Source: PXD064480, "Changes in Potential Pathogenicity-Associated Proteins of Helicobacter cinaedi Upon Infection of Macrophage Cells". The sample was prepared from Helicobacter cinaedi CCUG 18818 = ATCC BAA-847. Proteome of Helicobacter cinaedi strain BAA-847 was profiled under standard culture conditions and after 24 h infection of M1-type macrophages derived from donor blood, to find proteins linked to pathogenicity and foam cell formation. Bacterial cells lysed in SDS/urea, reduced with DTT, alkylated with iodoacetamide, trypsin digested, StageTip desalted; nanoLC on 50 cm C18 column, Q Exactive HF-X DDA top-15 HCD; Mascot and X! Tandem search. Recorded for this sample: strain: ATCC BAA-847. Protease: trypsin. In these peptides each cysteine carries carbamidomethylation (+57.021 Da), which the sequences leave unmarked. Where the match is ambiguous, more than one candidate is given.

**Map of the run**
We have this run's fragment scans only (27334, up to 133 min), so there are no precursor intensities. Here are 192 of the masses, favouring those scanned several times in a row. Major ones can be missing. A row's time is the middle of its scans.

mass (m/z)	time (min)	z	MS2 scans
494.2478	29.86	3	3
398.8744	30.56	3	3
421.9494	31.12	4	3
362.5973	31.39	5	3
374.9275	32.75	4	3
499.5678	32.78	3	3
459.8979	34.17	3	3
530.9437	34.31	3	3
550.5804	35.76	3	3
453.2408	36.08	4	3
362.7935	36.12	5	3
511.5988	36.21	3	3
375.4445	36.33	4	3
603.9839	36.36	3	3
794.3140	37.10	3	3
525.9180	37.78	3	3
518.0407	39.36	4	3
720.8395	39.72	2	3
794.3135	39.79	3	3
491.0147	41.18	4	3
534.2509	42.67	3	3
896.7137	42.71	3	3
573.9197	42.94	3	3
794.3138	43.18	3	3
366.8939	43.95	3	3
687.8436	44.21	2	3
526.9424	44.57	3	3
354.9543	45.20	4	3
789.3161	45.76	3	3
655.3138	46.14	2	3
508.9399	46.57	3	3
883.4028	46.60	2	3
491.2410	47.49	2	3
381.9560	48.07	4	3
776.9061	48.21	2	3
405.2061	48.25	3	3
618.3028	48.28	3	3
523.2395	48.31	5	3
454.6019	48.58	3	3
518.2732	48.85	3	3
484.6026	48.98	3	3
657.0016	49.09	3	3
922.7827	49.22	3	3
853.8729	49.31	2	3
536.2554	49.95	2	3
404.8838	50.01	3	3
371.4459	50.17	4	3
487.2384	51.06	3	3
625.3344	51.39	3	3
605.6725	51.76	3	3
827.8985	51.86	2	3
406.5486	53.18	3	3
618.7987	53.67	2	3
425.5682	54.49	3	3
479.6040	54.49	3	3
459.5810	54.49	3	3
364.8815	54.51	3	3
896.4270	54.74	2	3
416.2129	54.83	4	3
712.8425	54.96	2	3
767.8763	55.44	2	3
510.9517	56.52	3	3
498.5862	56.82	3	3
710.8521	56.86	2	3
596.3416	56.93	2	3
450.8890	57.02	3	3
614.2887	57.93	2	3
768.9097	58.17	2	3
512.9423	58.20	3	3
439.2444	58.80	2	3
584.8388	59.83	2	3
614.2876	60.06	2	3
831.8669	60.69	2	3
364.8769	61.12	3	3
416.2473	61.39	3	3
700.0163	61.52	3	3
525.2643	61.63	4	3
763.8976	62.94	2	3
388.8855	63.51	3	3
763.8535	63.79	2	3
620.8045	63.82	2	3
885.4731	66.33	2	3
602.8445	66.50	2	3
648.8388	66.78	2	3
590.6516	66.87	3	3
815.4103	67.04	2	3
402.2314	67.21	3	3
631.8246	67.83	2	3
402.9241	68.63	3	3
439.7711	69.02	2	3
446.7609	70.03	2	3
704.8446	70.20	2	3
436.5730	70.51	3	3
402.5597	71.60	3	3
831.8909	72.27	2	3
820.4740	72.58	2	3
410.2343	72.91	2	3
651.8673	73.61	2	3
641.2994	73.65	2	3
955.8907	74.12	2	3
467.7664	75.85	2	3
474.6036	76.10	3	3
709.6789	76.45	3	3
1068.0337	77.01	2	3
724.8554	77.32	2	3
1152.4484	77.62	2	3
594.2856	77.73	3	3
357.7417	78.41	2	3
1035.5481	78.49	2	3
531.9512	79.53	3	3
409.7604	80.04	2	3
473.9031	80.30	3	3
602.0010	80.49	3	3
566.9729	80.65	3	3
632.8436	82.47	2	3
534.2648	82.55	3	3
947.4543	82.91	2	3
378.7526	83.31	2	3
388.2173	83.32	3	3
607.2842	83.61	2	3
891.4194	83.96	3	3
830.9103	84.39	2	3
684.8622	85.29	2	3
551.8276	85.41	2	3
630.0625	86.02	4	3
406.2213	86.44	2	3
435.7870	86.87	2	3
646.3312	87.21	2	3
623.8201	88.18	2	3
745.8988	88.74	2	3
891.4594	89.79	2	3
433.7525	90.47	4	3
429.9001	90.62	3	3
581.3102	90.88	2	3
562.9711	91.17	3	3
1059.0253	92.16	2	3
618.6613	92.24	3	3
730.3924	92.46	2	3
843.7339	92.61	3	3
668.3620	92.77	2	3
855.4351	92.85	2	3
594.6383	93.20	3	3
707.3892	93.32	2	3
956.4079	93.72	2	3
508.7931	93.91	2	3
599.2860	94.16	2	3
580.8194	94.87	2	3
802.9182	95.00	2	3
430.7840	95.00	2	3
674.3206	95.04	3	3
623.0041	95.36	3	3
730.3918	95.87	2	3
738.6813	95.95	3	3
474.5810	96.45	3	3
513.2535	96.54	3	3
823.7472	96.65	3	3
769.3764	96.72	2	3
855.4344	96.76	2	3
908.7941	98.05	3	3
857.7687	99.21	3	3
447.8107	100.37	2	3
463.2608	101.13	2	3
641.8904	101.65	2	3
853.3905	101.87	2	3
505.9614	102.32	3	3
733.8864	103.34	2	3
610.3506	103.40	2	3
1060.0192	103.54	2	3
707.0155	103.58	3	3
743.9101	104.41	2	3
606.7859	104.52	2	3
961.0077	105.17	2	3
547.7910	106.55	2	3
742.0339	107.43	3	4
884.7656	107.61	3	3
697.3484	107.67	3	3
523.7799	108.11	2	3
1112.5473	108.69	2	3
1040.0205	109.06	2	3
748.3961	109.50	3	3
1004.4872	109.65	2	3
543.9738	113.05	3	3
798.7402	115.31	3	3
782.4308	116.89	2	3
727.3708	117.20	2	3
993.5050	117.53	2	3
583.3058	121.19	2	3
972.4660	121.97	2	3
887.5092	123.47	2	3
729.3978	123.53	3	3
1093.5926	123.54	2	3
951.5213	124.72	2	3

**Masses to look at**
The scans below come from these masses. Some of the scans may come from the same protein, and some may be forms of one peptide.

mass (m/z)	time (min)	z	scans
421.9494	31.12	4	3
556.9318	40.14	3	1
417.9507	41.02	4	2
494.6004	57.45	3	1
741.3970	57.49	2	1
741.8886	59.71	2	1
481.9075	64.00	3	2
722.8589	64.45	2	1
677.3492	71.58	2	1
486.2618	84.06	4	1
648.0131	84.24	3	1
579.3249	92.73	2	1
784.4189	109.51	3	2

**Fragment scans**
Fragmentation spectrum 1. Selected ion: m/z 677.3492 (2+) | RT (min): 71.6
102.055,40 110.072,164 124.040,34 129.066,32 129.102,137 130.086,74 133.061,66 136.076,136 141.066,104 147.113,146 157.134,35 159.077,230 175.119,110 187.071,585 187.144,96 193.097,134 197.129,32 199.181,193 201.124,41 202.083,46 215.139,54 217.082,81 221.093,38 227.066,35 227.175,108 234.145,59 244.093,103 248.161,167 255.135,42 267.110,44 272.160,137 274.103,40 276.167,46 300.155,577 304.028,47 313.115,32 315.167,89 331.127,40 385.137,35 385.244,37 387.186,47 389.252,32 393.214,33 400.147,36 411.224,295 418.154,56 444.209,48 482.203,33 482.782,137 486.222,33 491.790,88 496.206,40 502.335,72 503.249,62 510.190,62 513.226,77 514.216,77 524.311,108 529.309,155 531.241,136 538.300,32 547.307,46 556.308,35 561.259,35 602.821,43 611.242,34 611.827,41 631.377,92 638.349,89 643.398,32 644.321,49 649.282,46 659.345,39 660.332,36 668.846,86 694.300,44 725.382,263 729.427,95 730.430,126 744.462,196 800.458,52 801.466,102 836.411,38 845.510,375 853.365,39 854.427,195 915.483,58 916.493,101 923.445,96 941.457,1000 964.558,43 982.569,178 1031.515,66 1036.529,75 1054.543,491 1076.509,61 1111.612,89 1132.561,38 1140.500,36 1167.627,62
Plausible peptides:
#1 GEILSESNLYTK, 0.99
Fragment annotation:
  102.055 imm. E
  129.102 y(1)-18
  130.086 y(1)-17
  136.076 imm. Y
  147.113 y(1)
  159.077 a(2)
  187.071 b(2)
  199.181 int. IL-28
  201.124 int. LS
  202.083 int. SN
  217.082 int. SE
  227.175 int. IL
  248.161 y(2)
  272.160 a(3)
  300.155 b(3)
  313.115 int. ESN-18
  315.167 int. SNL
  331.127 int. ESN
  393.214 y(3)-18
  411.224 y(3)
  418.154 int. SESN
  444.209 int. ESNL
  524.311 y(4)
  638.349 y(5)
  725.382 y(6)
  836.411 y(7)-18
  854.427 y(7)
  923.445 y(8)-18
  941.457 y(8)
  1036.529 y(9)-18
  1054.543 y(9)
  1167.627 y(10)
Probable co-eluting peptide: DQEHTLEILTR/2 at m/z 677.85, with y(1) 175.119, b(2) 244.093, y(2) 276.167, y(3) 389.252, y(4) 502.335, b(5) 611.242, y(5) 631.377, y(6) 744.462, y(7) 845.510, b(7) 853.365, y(8) 982.569, y(9) 1111.612

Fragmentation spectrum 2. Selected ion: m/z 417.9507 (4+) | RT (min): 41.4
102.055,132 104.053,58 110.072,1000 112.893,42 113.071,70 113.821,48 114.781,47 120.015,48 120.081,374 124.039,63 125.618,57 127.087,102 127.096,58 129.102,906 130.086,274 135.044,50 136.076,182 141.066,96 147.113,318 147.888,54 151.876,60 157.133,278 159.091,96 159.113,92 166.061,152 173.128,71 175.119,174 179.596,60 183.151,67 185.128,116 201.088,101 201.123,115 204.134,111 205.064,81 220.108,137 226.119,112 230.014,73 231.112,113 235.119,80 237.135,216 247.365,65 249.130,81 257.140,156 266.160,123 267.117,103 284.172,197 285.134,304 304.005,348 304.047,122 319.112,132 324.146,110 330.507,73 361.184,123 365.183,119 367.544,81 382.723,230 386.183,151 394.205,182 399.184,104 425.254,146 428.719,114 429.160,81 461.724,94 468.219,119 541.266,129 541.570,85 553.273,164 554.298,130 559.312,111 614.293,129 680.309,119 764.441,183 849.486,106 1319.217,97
Plausible peptides:
#1 HFTLDKNMEGPDHK, 0.99
Fragment annotation:
  102.055 imm. E
  104.053 imm. M
  110.072 imm. H
  120.081 imm. F
  129.102 y(1)-18
  130.086 y(1)-17
  147.113 y(1)
  257.140 a(2)
  266.160 y(2)-18
  284.172 y(2)
  285.134 b(2)
  386.183 b(3)
  428.719 b(7)^2+
  553.273 y(5)
  614.293 b(5)

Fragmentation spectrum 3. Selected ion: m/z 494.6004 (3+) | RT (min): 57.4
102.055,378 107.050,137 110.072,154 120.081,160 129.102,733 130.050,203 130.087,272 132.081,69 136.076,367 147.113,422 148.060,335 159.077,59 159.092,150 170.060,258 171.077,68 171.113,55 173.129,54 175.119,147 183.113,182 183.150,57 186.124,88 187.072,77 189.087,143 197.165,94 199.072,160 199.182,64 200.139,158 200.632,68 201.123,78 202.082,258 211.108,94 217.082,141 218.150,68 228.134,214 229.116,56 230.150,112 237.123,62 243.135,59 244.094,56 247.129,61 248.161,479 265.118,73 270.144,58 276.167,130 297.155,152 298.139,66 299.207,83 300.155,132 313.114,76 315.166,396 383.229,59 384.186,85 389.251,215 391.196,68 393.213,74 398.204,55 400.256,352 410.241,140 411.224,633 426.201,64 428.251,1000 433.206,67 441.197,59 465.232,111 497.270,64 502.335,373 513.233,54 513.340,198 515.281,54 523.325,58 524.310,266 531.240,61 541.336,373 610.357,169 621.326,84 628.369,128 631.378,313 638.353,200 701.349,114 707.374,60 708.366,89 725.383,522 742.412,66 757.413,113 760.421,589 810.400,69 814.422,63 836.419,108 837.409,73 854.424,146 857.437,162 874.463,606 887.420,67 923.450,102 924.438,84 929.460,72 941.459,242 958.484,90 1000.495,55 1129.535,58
Relative to scan 1, this peptide measures about 128.10 Da heavier. Shared peaks include scan 1's y(1), y(2), y(3), y(4), y(5), y(6), y(7) and y(8). Shifted by that mass: scan 1's b(2) to 315.166 (b(3) here), b(3) to 428.251 (b(4) here).
Plausible peptides:
#1 KGEILSESNLYTK, 0.99
Fragment annotation:
  102.055 imm. E
  129.102 y(1)-18
  130.087 y(1)-17
  136.076 imm. Y
  147.113 y(1)
  159.077 int. GE-28
  173.129 int. LS-28
  183.113 int. LS-18
  186.124 b(2)
  187.072 int. GE
  189.087 int. SE-28
  199.072 int. SE-18
  200.139 int. NL-28
  201.123 int. LS
  202.082 int. SN
  217.082 int. SE
  228.134 int. NL
  230.150 y(2)-18
  237.123 int. YT-28
  243.135 int. EI
  248.161 y(2)
  265.118 int. YT
  297.155 b(3)-18
  298.139 b(3)-17
  300.155 int. GEI
  315.166 b(3)
  391.196 int. NLY
  393.213 y(3)-18
  400.256 a(4)
  410.241 b(4)-18
  411.224 y(3)
  428.251 b(4)
  513.340 a(5)
  523.325 b(5)-18
  524.310 y(4)
  541.336 b(5)
  610.357 b(6)-18
  621.326 y(5)-17
  628.369 b(6)
  638.353 y(5)
  707.374 y(6)-18
  725.383 y(6)
  757.413 b(7)
  836.419 y(7)-18
  854.424 y(7)
  923.450 y(8)-18
  924.438 y(8)-17
  941.459 y(8)
  958.484 b(9)

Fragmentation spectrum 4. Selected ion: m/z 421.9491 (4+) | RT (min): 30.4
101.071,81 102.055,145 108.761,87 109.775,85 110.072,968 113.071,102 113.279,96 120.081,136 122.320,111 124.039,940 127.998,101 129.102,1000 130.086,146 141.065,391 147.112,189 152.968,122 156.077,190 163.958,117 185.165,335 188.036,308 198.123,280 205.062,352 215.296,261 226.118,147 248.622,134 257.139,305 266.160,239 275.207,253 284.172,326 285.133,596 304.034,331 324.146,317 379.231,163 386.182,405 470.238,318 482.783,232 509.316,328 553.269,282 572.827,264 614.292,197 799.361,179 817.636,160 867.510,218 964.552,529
Compared with scan 2, the neutral mass is about 15.99 Da heavier. Shared peaks include that scan's b(2), b(3), b(5), y(1), y(2) and y(5).
Plausible peptides:
#1 HFTLDKNM[Oxidation]EGPDHK, 0.90
Fragment annotation:
  102.055 imm. E
  110.072 imm. H
  120.081 imm. F
  129.102 y(1)-18
  130.086 y(1)-17
  147.112 y(1)
  257.139 a(2)
  266.160 y(2)-18
  284.172 y(2)
  285.133 b(2)
  386.182 b(3)
  553.269 y(5)
  614.292 b(5)

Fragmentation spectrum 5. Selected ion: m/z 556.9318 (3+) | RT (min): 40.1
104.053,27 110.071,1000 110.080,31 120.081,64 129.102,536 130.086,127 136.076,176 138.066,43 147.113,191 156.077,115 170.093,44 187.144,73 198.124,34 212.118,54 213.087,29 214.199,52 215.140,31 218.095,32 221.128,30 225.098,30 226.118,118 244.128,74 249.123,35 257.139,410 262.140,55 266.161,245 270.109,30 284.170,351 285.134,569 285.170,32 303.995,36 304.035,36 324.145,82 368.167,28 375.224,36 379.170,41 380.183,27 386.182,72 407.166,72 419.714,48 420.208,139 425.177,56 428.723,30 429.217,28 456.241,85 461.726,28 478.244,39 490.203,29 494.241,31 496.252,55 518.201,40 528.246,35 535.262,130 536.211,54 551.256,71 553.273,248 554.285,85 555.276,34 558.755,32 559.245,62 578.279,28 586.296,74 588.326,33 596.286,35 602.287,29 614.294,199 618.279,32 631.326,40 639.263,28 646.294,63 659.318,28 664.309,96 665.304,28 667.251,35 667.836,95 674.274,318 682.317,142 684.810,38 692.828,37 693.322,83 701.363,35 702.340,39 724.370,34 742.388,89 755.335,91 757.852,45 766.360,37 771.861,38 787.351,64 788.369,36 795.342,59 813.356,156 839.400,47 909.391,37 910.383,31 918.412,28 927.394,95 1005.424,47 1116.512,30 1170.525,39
The same neutral mass as scan 2, at another charge. Recurring here: scan 2's b(2), b(3), b(5), b(7)^2+, y(1), y(2) and y(5).
Plausible peptides:
#1 HFTLDKNMEGPDHK, 0.99
Fragment annotation:
  104.053 imm. M
  110.071 imm. H
  120.081 imm. F
  129.102 y(1)-18
  130.086 y(1)-17
  147.113 y(1)
  187.144 int. TL-28
  213.087 int. PD
  215.140 int. TL
  221.128 int. FT-28
  244.128 int. DK
  249.123 int. FT
  257.139 a(2)
  266.161 y(2)-18
  270.109 int. GPD
  284.170 y(2)
  285.134 b(2)
  368.167 b(3)-18
  386.182 b(3)
  407.166 int. GPDH
  419.714 b(7)-18^2+
  420.208 b(7)-17^2+
  428.723 b(7)^2+
  478.244 y(4)-18
  494.241 b(8)^2+
  496.252 y(4)
  528.246 y(9)^2+
  535.262 y(5)-18
  551.256 p-17^3+
  553.273 y(5)
  558.755 b(9)^2+
  586.296 a(5)
  596.286 b(5)-18
  614.294 b(5)
  664.309 y(6)-18
  682.317 y(6)
  692.828 y(12)^2+
  693.322 b(12)^2+
  724.370 b(6)-18
  742.388 b(6)
  757.852 y(13)-17^2+
  766.360 y(13)^2+
  795.342 y(7)-18
  813.356 y(7)
  839.400 b(7)-17
  909.391 y(8)-18
  910.383 y(8)-17
  927.394 y(8)
  1116.512 b(9)
  1170.525 y(10)

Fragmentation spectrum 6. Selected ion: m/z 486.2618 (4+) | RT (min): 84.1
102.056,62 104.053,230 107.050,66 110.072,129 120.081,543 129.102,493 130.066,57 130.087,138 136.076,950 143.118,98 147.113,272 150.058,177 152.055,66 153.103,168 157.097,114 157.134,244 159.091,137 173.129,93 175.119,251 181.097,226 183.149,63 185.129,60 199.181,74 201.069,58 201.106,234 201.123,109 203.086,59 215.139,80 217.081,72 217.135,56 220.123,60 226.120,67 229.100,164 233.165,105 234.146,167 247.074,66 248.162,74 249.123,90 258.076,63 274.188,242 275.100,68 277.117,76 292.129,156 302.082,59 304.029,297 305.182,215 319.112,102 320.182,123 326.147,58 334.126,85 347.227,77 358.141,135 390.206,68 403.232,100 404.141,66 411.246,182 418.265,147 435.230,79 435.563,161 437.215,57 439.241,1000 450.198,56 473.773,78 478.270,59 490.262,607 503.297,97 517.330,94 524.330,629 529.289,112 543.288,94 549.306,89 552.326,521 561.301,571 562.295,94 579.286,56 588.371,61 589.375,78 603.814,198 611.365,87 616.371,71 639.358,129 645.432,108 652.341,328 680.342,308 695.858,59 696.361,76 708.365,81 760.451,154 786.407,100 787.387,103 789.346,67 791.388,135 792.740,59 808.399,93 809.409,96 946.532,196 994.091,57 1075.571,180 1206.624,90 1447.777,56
Plausible peptides:
#1 RPAGGISPMEWDKVIGTK, 0.99
Fragment annotation:
  102.056 imm. E
  104.053 imm. M
  129.102 y(1)-18
  130.087 y(1)-17
  147.113 y(1)
  159.091 imm. W
  201.123 y(4)-17^2+
  220.123 b(5)^2+
  226.120 int. PAG
  248.162 y(2)
  305.182 y(3)
  320.182 b(7)^2+
  358.141 int. PME
  411.246 a(5)
  418.265 y(4)
  435.230 y(11)^3+
  439.241 b(5)
  473.773 y(8)^2+
  517.330 y(5)
  524.330 a(6)
  529.289 y(9)-18^2+
  552.326 b(6)
  603.814 y(10)^2+
  611.365 a(7)
  639.358 b(7)
  645.432 y(6)
  652.341 y(11)^2+
  695.858 y(12)^2+
  696.361 y(12)^2+ isotope
  760.451 y(7)
  809.409 y(15)^2+
  946.532 y(8)
  1075.571 y(9)
  1206.624 y(10)

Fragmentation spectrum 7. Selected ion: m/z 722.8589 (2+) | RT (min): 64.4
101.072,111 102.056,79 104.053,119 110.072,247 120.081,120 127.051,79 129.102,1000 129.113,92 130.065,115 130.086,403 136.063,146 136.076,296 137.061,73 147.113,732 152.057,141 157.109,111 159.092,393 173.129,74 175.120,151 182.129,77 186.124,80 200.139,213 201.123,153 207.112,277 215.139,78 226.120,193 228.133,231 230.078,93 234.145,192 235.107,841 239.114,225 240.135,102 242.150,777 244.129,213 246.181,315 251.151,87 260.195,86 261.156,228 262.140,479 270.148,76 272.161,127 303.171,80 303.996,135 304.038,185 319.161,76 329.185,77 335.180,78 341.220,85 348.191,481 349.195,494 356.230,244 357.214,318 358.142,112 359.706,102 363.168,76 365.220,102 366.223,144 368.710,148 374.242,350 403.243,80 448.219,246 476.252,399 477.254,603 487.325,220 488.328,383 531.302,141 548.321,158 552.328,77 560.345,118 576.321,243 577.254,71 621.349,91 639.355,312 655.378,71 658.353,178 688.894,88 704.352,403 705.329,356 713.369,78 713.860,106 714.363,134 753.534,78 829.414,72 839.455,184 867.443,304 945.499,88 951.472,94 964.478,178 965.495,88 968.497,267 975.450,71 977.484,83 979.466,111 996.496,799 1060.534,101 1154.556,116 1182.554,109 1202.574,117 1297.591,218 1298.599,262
Plausible peptides:
#1 RPAGGISPMEWDK as its M+1 isotope, 0.99
Fragment annotation:
  102.056 imm. E
  104.053 imm. M
  129.102 y(1)-18
  129.113 a(1)
  130.086 y(1)-17
  147.113 y(1)
  159.092 imm. W
  226.120 int. PAG
  228.133 int. GGI
  244.129 y(2)-18
  262.140 y(2)
  358.142 int. PME
  359.706 b(8)-18^2+
  368.710 b(8)^2+
  448.219 y(3)
  552.328 b(6)
  577.254 y(4)
  621.349 b(7)-18
  639.355 b(7)
  839.455 a(9)
  867.443 b(9)
  968.497 a(10)
  979.466 b(10)-17
  996.496 b(10)
  1182.554 b(11)
  1297.591 b(12)
  1298.599 b(12) isotope

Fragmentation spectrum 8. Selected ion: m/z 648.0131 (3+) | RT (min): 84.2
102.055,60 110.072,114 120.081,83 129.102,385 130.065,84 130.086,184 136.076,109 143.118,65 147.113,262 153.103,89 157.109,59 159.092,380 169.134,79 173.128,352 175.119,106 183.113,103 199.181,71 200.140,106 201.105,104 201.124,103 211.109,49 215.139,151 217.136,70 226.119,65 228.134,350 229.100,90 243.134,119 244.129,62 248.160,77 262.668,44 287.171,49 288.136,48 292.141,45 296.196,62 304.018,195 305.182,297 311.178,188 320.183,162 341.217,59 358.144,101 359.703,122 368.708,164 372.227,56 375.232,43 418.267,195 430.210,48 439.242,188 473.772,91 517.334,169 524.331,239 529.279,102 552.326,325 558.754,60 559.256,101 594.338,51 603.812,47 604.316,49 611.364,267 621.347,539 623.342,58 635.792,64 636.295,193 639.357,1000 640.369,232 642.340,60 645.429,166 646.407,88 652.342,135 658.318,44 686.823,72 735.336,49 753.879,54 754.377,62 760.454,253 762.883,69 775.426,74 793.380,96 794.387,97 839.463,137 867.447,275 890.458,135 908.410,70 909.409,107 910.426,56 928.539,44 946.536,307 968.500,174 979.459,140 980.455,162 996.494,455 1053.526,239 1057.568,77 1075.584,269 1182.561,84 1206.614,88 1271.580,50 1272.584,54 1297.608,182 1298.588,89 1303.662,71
Same neutral mass as scan 6, in a different charge state and at about the same time. Shared peaks include scan 6's y(6), y(7), y(8), y(8)^2+, y(9), y(10), y(10)^2+ and y(11)^2+.
Plausible peptides:
#1 RPAGGISPMEWDKVIGTK, 0.99
Fragment annotation:
  102.055 imm. E
  129.102 y(1)-18
  130.086 y(1)-17
  147.113 y(1)
  159.092 imm. W
  201.105 int. PM-28
  201.124 y(4)-17^2+
  226.119 int. PAG
  228.134 int. GGI
  229.100 int. PM
  244.129 int. DK
  248.160 y(2)
  287.171 y(3)-18
  305.182 y(3)
  311.178 b(7)-18^2+
  320.183 b(7)^2+
  358.144 int. PME
  359.703 b(8)-18^2+
  368.708 b(8)^2+
  418.267 y(4)
  430.210 int. WDK
  439.242 b(5)
  473.772 y(8)^2+
  517.334 y(5)
  524.331 a(6)
  529.279 int. WDKV
  552.326 b(6)
  603.812 y(10)^2+
  604.316 y(10)^2+ isotope
  611.364 a(7)
  621.347 b(7)-18
  639.357 b(7)
  642.340 p-17^3+
  645.429 y(6)
  652.342 y(11)^2+
  753.879 b(14)-18^2+
  754.377 b(14)-17^2+
  760.454 y(7)
  762.883 b(14)^2+
  867.447 b(9)
  946.536 y(8)
  968.500 a(10)
  979.459 b(10)-17
  980.455 b(10)-17 isotope
  996.494 b(10)
  1057.568 y(9)-18
  1075.584 y(9)
  1182.561 b(11)
  1206.614 y(10)
  1297.608 b(12)
  1303.662 y(11)

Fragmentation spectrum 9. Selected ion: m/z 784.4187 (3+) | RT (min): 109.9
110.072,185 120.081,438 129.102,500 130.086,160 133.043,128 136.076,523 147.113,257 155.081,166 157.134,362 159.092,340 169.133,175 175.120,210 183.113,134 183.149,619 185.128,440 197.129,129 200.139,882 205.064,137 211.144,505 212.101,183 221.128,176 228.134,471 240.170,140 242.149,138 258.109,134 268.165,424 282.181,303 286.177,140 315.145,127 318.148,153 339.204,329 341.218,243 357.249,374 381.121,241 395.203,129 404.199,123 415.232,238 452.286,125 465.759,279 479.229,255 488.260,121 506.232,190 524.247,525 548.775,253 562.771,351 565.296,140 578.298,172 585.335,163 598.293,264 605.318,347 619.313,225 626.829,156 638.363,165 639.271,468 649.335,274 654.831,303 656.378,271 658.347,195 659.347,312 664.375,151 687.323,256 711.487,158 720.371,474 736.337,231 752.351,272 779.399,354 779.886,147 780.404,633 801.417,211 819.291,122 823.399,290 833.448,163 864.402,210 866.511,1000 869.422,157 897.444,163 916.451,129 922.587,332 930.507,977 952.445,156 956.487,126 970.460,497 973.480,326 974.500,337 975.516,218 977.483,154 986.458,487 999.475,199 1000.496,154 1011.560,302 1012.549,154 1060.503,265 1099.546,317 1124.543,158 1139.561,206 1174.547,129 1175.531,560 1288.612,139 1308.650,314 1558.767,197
Plausible peptides:
#1 LPVGYSDHTPGIAIPLAAVGM[Oxidation]GAK, 0.99
Fragment annotation:
  110.072 imm. H
  129.102 y(1)-18
  130.086 y(1)-17
  136.076 imm. Y
  147.113 y(1)
  183.149 a(2)
  200.139 y(2)-18
  211.144 b(2)
  228.134 int. AVG
  242.149 int. GIA
  268.165 int. PGI
  282.181 int. AIP
  339.204 int. PGIA
  404.199 y(4)-18
  415.232 y(5)-64
  452.286 int. PGIAI
  465.759 y(10)^2+
  479.229 y(5)
  562.771 b(11)^2+
  578.298 y(6)
  585.335 y(7)-64
  619.313 b(12)^2+
  649.335 y(7)
  654.831 b(13)^2+
  720.371 y(8)
  833.448 y(9)
  866.511 y(10)-64
  869.422 b(8)
  930.507 y(10)
  952.445 b(9)-18
  970.460 b(9)
  1124.543 b(11)
  1308.650 b(13)

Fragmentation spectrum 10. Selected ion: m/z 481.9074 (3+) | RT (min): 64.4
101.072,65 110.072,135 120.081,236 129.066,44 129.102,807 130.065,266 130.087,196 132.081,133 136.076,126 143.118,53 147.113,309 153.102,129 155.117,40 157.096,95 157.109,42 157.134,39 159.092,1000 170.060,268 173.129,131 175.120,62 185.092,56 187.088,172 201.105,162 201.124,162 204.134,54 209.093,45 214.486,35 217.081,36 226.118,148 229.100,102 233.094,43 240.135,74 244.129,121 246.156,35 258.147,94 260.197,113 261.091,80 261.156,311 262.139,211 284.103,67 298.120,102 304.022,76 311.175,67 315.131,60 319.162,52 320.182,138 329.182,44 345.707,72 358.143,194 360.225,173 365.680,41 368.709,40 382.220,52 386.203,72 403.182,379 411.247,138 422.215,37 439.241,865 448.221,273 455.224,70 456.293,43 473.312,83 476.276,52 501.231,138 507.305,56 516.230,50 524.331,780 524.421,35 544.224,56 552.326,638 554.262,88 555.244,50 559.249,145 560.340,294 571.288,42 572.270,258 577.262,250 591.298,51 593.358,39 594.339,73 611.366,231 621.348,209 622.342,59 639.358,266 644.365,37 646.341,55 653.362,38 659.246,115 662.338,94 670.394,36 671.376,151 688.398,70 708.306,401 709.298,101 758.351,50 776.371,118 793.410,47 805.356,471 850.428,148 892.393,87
Compared with scan 8, the neutral mass is about 498.32 Da lighter. The peaks in common include that scan's b(5), b(6), b(7), b(7)^2+, b(8)^2+ and y(1). Shifted by that mass: that scan's y(7) to 262.139 (y(2) here), y(8) to 448.221 (y(3) here), y(9) to 577.262 (y(4) here), y(10) to 708.306 (y(5) here), y(11) to 805.356 (y(6) here).
Plausible peptides:
#1 RPAGGISPMEWDK, 0.99
Fragment annotation:
  101.072 int. AG-28
  129.066 int. AG
  129.102 y(1)-18
  130.087 y(1)-17
  147.113 y(1)
  157.096 int. SP-28
  159.092 imm. W
  173.129 int. IS-28
  185.092 int. SP
  201.105 int. PM-28
  201.124 int. IS
  226.118 int. PAG
  229.100 int. PM
  233.094 int. ME-28
  240.135 int. GIS-18
  244.129 y(2)-18
  258.147 int. GIS
  261.091 int. ME
  262.139 y(2)
  311.175 b(7)-18^2+
  320.182 b(7)^2+
  358.143 int. PME
  368.709 b(8)^2+
  382.220 b(4)
  403.182 y(6)^2+
  411.247 a(5)
  422.215 b(5)-17
  439.241 b(5)
  448.221 y(3)
  524.331 a(6)
  544.224 int. PMEW
  552.326 b(6)
  559.249 y(4)-18
  577.262 y(4)
  611.366 a(7)
  621.348 b(7)-18
  639.358 b(7)
  659.246 int. PMEWD
  708.306 y(5)
  805.356 y(6)
  850.428 b(9)-17
  892.393 y(7)

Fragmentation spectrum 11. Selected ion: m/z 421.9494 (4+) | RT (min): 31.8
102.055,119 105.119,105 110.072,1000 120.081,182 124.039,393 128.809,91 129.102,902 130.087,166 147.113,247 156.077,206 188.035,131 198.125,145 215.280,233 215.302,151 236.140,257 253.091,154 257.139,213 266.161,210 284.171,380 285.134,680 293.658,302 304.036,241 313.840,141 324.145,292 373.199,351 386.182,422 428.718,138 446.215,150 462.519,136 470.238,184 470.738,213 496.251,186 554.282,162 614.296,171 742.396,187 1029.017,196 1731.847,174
Same precursor as scan 4. Shared peaks include scan 4's b(2), b(3), b(5), y(1) and y(2).
Plausible peptides:
#1 HFTLDKNM[Oxidation]EGPDHK, 0.99
Fragment annotation:
  102.055 imm. E
  110.072 imm. H
  120.081 imm. F
  129.102 y(1)-18
  130.087 y(1)-17
  147.113 y(1)
  253.091 int. DH
  257.139 a(2)
  266.161 y(2)-18
  284.171 y(2)
  285.134 b(2)
  386.182 b(3)
  428.718 b(7)^2+
  496.251 y(4)
  614.296 b(5)

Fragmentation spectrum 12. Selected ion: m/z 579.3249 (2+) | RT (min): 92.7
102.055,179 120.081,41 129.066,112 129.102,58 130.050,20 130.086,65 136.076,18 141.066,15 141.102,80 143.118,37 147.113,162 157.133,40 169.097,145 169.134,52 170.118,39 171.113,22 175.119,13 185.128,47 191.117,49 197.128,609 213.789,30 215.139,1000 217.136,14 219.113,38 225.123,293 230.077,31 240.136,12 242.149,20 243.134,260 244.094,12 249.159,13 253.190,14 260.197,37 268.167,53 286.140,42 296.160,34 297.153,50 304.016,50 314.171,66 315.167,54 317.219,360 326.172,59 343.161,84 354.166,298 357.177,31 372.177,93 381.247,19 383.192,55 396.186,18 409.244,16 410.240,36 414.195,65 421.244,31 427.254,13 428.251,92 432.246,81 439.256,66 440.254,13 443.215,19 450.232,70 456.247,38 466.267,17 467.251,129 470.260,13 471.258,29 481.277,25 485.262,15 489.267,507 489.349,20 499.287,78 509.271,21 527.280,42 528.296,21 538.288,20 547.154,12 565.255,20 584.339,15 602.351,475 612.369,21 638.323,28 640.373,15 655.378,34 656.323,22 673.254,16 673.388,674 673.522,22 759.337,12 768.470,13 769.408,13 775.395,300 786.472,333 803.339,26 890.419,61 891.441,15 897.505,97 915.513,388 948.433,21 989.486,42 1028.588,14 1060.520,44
Plausible peptides:
#1 EIELALGDGIK, 0.99
Fragment annotation:
  102.055 a(1)
  129.102 y(1)-18
  130.086 y(1)-17
  143.118 int. LG-28
  147.113 y(1)
  157.133 int. LA-28
  171.113 int. LG
  185.128 int. LA
  215.139 a(2)
  225.123 b(2)-18
  230.077 int. GDG
  242.149 int. ALG
  243.134 b(2)
  260.197 y(2)
  286.140 int. LGD
  296.160 int. ELA-18
  314.171 int. ELA
  317.219 y(3)
  343.161 int. LGDG
  354.166 b(3)-18
  357.177 int. ALGD
  372.177 b(3)
  427.254 int. IELA
  432.246 y(4)
  467.251 b(4)-18
  471.258 y(5)-18
  485.262 b(4)
  489.267 y(5)
  538.288 b(5)-18
  584.339 y(6)-18
  602.351 y(6)
  655.378 y(7)-18
  673.388 y(7)
  786.472 y(8)
  897.505 y(9)-18
  915.513 y(9)

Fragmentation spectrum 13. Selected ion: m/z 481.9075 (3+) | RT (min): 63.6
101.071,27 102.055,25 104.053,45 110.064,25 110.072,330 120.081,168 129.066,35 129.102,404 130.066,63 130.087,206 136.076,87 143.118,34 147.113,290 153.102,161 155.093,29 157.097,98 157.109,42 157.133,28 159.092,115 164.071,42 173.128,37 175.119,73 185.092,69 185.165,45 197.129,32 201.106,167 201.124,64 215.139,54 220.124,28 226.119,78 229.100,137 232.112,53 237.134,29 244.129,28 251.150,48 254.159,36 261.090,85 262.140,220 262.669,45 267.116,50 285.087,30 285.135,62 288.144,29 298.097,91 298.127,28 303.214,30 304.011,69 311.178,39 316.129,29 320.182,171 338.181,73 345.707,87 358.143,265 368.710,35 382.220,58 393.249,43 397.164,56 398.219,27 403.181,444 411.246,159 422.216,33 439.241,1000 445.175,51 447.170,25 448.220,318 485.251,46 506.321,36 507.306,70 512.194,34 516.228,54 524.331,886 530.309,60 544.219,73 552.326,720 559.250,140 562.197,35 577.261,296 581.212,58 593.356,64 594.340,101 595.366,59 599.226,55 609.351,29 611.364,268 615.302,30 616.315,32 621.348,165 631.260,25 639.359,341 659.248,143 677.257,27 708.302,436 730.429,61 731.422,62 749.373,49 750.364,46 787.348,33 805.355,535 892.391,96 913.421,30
Same precursor as scan 10. Shared peaks include scan 10's y(1), y(2), y(3), y(4), y(5), y(6), y(6)^2+ and y(7).
Plausible peptides:
#1 RPAGGISPMEWDK, 0.99
Fragment annotation:
  101.071 int. AG-28
  102.055 imm. E
  104.053 imm. M
  129.066 int. AG
  129.102 y(1)-18
  130.087 y(1)-17
  147.113 y(1)
  157.097 int. SP-28
  159.092 imm. W
  173.128 int. IS-28
  185.092 int. SP
  201.106 int. PM-28
  201.124 int. IS
  220.124 b(5)^2+
  226.119 int. PAG
  229.100 int. PM
  237.134 b(2)-17
  244.129 y(2)-18
  254.159 b(2)
  261.090 int. ME
  262.140 y(2)
  311.178 b(7)-18^2+
  316.129 int. EW
  320.182 b(7)^2+
  358.143 int. PME
  368.710 b(8)^2+
  382.220 b(4)
  403.181 y(6)^2+
  411.246 a(5)
  422.216 b(5)-17
  439.241 b(5)
  445.175 int. SPME
  447.170 int. MEW
  448.220 y(3)
  524.331 a(6)
  544.219 int. PMEW
  552.326 b(6)
  559.250 y(4)-18
  562.197 int. MEWD
  577.261 y(4)
  611.364 a(7)
  621.348 b(7)-18
  639.359 b(7)
  659.248 int. PMEWD
  708.302 y(5)
  787.348 y(6)-18
  805.355 y(6)
  892.391 y(7)

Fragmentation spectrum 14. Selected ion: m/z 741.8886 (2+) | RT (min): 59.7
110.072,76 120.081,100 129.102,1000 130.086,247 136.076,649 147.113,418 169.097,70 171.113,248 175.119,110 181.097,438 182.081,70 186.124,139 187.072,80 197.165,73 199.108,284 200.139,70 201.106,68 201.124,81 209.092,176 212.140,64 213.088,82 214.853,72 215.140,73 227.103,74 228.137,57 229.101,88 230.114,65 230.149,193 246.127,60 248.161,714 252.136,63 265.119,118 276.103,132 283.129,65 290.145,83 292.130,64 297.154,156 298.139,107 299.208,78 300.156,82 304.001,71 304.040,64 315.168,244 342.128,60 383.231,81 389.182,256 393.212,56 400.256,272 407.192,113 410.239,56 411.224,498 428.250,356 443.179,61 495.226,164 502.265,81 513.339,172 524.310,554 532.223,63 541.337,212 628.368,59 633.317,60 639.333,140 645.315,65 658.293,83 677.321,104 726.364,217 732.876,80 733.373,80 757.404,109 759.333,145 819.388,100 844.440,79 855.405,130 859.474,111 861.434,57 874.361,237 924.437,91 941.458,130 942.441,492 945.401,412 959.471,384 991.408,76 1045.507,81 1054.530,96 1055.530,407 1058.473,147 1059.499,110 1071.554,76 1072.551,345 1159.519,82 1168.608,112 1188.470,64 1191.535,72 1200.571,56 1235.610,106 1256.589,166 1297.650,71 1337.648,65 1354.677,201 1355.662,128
Relative to scan 3, this peptide measures about 0.98 Da heavier. Recurring here: scan 3's b(4), b(5), b(6), b(7), y(1), y(2), y(3) and y(4). Shifted by that mass: scan 3's b(9) to 959.471, y(5) to 639.333, y(6) to 726.364, y(7) to 855.405, y(8) to 942.441.
Plausible peptides:
#1 KGEILSESN[Deamidated]LYTK, 0.99
Fragment annotation:
  129.102 y(1)-18
  130.086 y(1)-17
  136.076 imm. Y
  147.113 y(1)
  169.097 b(2)-17
  186.124 b(2)
  187.072 int. GE
  201.124 int. LS
  230.149 y(2)-18
  248.161 y(2)
  265.119 int. YT
  297.154 b(3)-18
  298.139 b(3)-17
  300.156 int. GEI
  315.168 b(3)
  393.212 y(3)-18
  400.256 a(4)
  410.239 b(4)-18
  411.224 y(3)
  428.250 b(4)
  513.339 a(5)
  524.310 y(4)
  541.337 b(5)
  628.368 b(6)
  639.333 y(5)
  726.364 y(6)
  732.876 p-18^2+
  733.373 p-17^2+
  757.404 b(7)
  844.440 b(8)
  855.405 y(7)
  924.437 y(8)-18
  941.458 b(9)-18
  942.441 y(8)
  959.471 b(9)
  1054.530 b(10)-18
  1055.530 y(9)
  1072.551 b(10)
  1168.608 y(10)
  1235.610 b(11)
  1297.650 y(11)
  1337.648 y(12)-17
  1354.677 y(12)

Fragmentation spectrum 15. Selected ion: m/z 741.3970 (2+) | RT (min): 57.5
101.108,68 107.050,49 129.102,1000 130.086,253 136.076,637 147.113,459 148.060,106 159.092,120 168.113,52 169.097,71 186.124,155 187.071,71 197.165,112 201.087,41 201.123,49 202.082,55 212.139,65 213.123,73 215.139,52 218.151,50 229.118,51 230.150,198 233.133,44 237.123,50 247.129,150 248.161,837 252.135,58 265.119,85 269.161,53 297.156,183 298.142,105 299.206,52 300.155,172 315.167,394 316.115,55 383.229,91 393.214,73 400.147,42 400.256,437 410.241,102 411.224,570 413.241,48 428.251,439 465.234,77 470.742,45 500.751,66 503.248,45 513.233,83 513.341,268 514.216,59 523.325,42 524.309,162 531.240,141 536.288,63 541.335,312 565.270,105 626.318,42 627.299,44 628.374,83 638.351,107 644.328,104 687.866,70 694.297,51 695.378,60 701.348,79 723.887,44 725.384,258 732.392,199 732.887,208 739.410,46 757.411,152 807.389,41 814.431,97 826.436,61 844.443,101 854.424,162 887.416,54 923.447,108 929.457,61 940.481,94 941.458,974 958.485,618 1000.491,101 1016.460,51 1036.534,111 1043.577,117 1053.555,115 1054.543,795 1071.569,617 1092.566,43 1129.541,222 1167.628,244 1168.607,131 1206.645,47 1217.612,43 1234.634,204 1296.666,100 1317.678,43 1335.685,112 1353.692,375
The same neutral mass as scan 3, in a different charge state and at about the same time. Recurring here: that scan's y(1), y(2), y(3), y(4), y(5), y(6), y(7) and y(8).
Plausible peptides:
#1 KGEILSESNLYTK, 0.99
Fragment annotation:
  101.108 a(1)
  129.102 y(1)-18
  130.086 y(1)-17
  136.076 imm. Y
  147.113 y(1)
  168.113 b(2)-18
  169.097 b(2)-17
  186.124 b(2)
  187.071 int. GE
  201.123 int. LS
  202.082 int. SN
  230.150 y(2)-18
  237.123 int. YT-28
  248.161 y(2)
  265.119 int. YT
  297.156 b(3)-18
  298.142 b(3)-17
  300.155 int. GEI
  315.167 b(3)
  393.214 y(3)-18
  400.256 a(4)
  410.241 b(4)-18
  411.224 y(3)
  413.241 int. GEIL
  428.251 b(4)
  470.742 b(9)-18^2+
  513.341 a(5)
  523.325 b(5)-18
  524.309 y(4)
  536.288 b(10)^2+
  541.335 b(5)
  628.374 b(6)
  638.351 y(5)
  725.384 y(6)
  732.392 p-18^2+
  732.887 p-17^2+
  757.411 b(7)
  826.436 b(8)-18
  844.443 b(8)
  854.424 y(7)
  923.447 y(8)-18
  940.481 b(9)-18
  941.458 y(8)
  958.485 b(9)
  1036.534 y(9)-18
  1043.577 a(10)
  1053.555 b(10)-18
  1054.543 y(9)
  1071.569 b(10)
  1167.628 y(10)
  1206.645 a(11)
  1217.612 b(11)-17
  1234.634 b(11)
  1296.666 y(11)
  1317.678 b(12)-18
  1335.685 b(12)
  1353.692 y(12)

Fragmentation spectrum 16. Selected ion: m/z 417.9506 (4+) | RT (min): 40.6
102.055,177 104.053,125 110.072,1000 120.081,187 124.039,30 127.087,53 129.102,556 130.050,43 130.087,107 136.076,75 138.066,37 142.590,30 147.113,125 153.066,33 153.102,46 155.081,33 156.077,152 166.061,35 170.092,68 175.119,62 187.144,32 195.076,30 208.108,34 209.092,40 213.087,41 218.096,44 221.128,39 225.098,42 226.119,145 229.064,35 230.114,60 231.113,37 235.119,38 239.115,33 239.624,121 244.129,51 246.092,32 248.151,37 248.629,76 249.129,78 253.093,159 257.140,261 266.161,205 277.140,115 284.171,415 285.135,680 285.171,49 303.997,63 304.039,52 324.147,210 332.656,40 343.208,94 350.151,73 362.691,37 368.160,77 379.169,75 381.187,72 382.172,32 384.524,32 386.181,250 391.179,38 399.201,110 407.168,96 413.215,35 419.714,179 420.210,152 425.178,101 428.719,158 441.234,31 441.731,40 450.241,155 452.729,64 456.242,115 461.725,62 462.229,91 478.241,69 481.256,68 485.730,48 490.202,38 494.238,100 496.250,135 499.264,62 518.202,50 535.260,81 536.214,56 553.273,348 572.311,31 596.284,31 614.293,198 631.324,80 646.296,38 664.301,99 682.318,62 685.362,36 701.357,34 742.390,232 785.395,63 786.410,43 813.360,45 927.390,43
Same neutral mass as scan 5, at another charge. Recurring here: that scan's b(8)^2+, y(1), y(2), y(4), y(5), y(6), y(7) and y(8).
Plausible peptides:
#1 HFTLDKNMEGPDHK, 0.99
Fragment annotation:
  102.055 imm. E
  104.053 imm. M
  110.072 imm. H
  120.081 imm. F
  127.087 int. GP-28
  129.102 y(1)-18
  130.087 y(1)-17
  142.590 y(2)^2+
  147.113 y(1)
  155.081 int. GP
  213.087 int. PD
  218.096 int. NM-28
  225.098 int. DH-28
  239.624 y(4)-18^2+
  244.129 int. DK
  246.092 int. NM
  248.629 y(4)^2+
  253.093 int. DH
  257.140 a(2)
  266.161 y(2)-18
  277.140 y(5)^2+
  284.171 y(2)
  285.135 b(2)
  332.656 y(6)-18^2+
  362.691 b(6)-18^2+
  381.187 y(3)-18
  382.172 y(3)-17
  386.181 b(3)
  399.201 y(3)
  407.168 int. GPDH
  419.714 b(7)-18^2+
  420.210 b(7)-17^2+
  428.719 b(7)^2+
  478.241 y(4)-18
  481.256 b(4)-18
  485.730 b(8)-17^2+
  494.238 b(8)^2+
  496.250 y(4)
  499.264 b(4)
  535.260 y(5)-18
  553.273 y(5)
  596.284 b(5)-18
  614.293 b(5)
  664.301 y(6)-18
  682.318 y(6)
  742.390 b(6)
  813.360 y(7)
  927.390 y(8)

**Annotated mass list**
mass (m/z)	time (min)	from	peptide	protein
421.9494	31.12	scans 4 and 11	HFTLDKNM[Oxidation]EGPDHK	neuB
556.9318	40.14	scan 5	HFTLDKNMEGPDHK	neuB
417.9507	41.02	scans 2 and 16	HFTLDKNMEGPDHK	neuB
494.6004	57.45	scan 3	KGEILSESNLYTK	neuB
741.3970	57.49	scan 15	KGEILSESNLYTK	neuB
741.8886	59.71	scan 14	KGEILSESN[Deamidated]LYTK	neuB
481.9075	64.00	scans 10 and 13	RPAGGISPMEWDK	neuB
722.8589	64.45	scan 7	RPAGGISPMEWDK as its M+1 isotope	neuB
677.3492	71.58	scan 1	GEILSESNLYTK	neuB
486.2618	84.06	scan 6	RPAGGISPMEWDKVIGTK	neuB
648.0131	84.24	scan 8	RPAGGISPMEWDKVIGTK	neuB
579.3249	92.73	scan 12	EIELALGDGIK	neuB
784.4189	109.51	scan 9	LPVGYSDHTPGIAIPLAAVGM[Oxidation]GAK	neuB

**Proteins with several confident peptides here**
- Scans 1, 2, 3, 4, 5, 6, 7, 8, 9, 10, 11, 12, 13, 14, 15 and 16: 7 peptides of N-acetylneuraminate synthase (neuB, A0AAI8MNA6). These scans cover residues 199-222, 227-240, 257-267 and 292-322 of its 335 residues.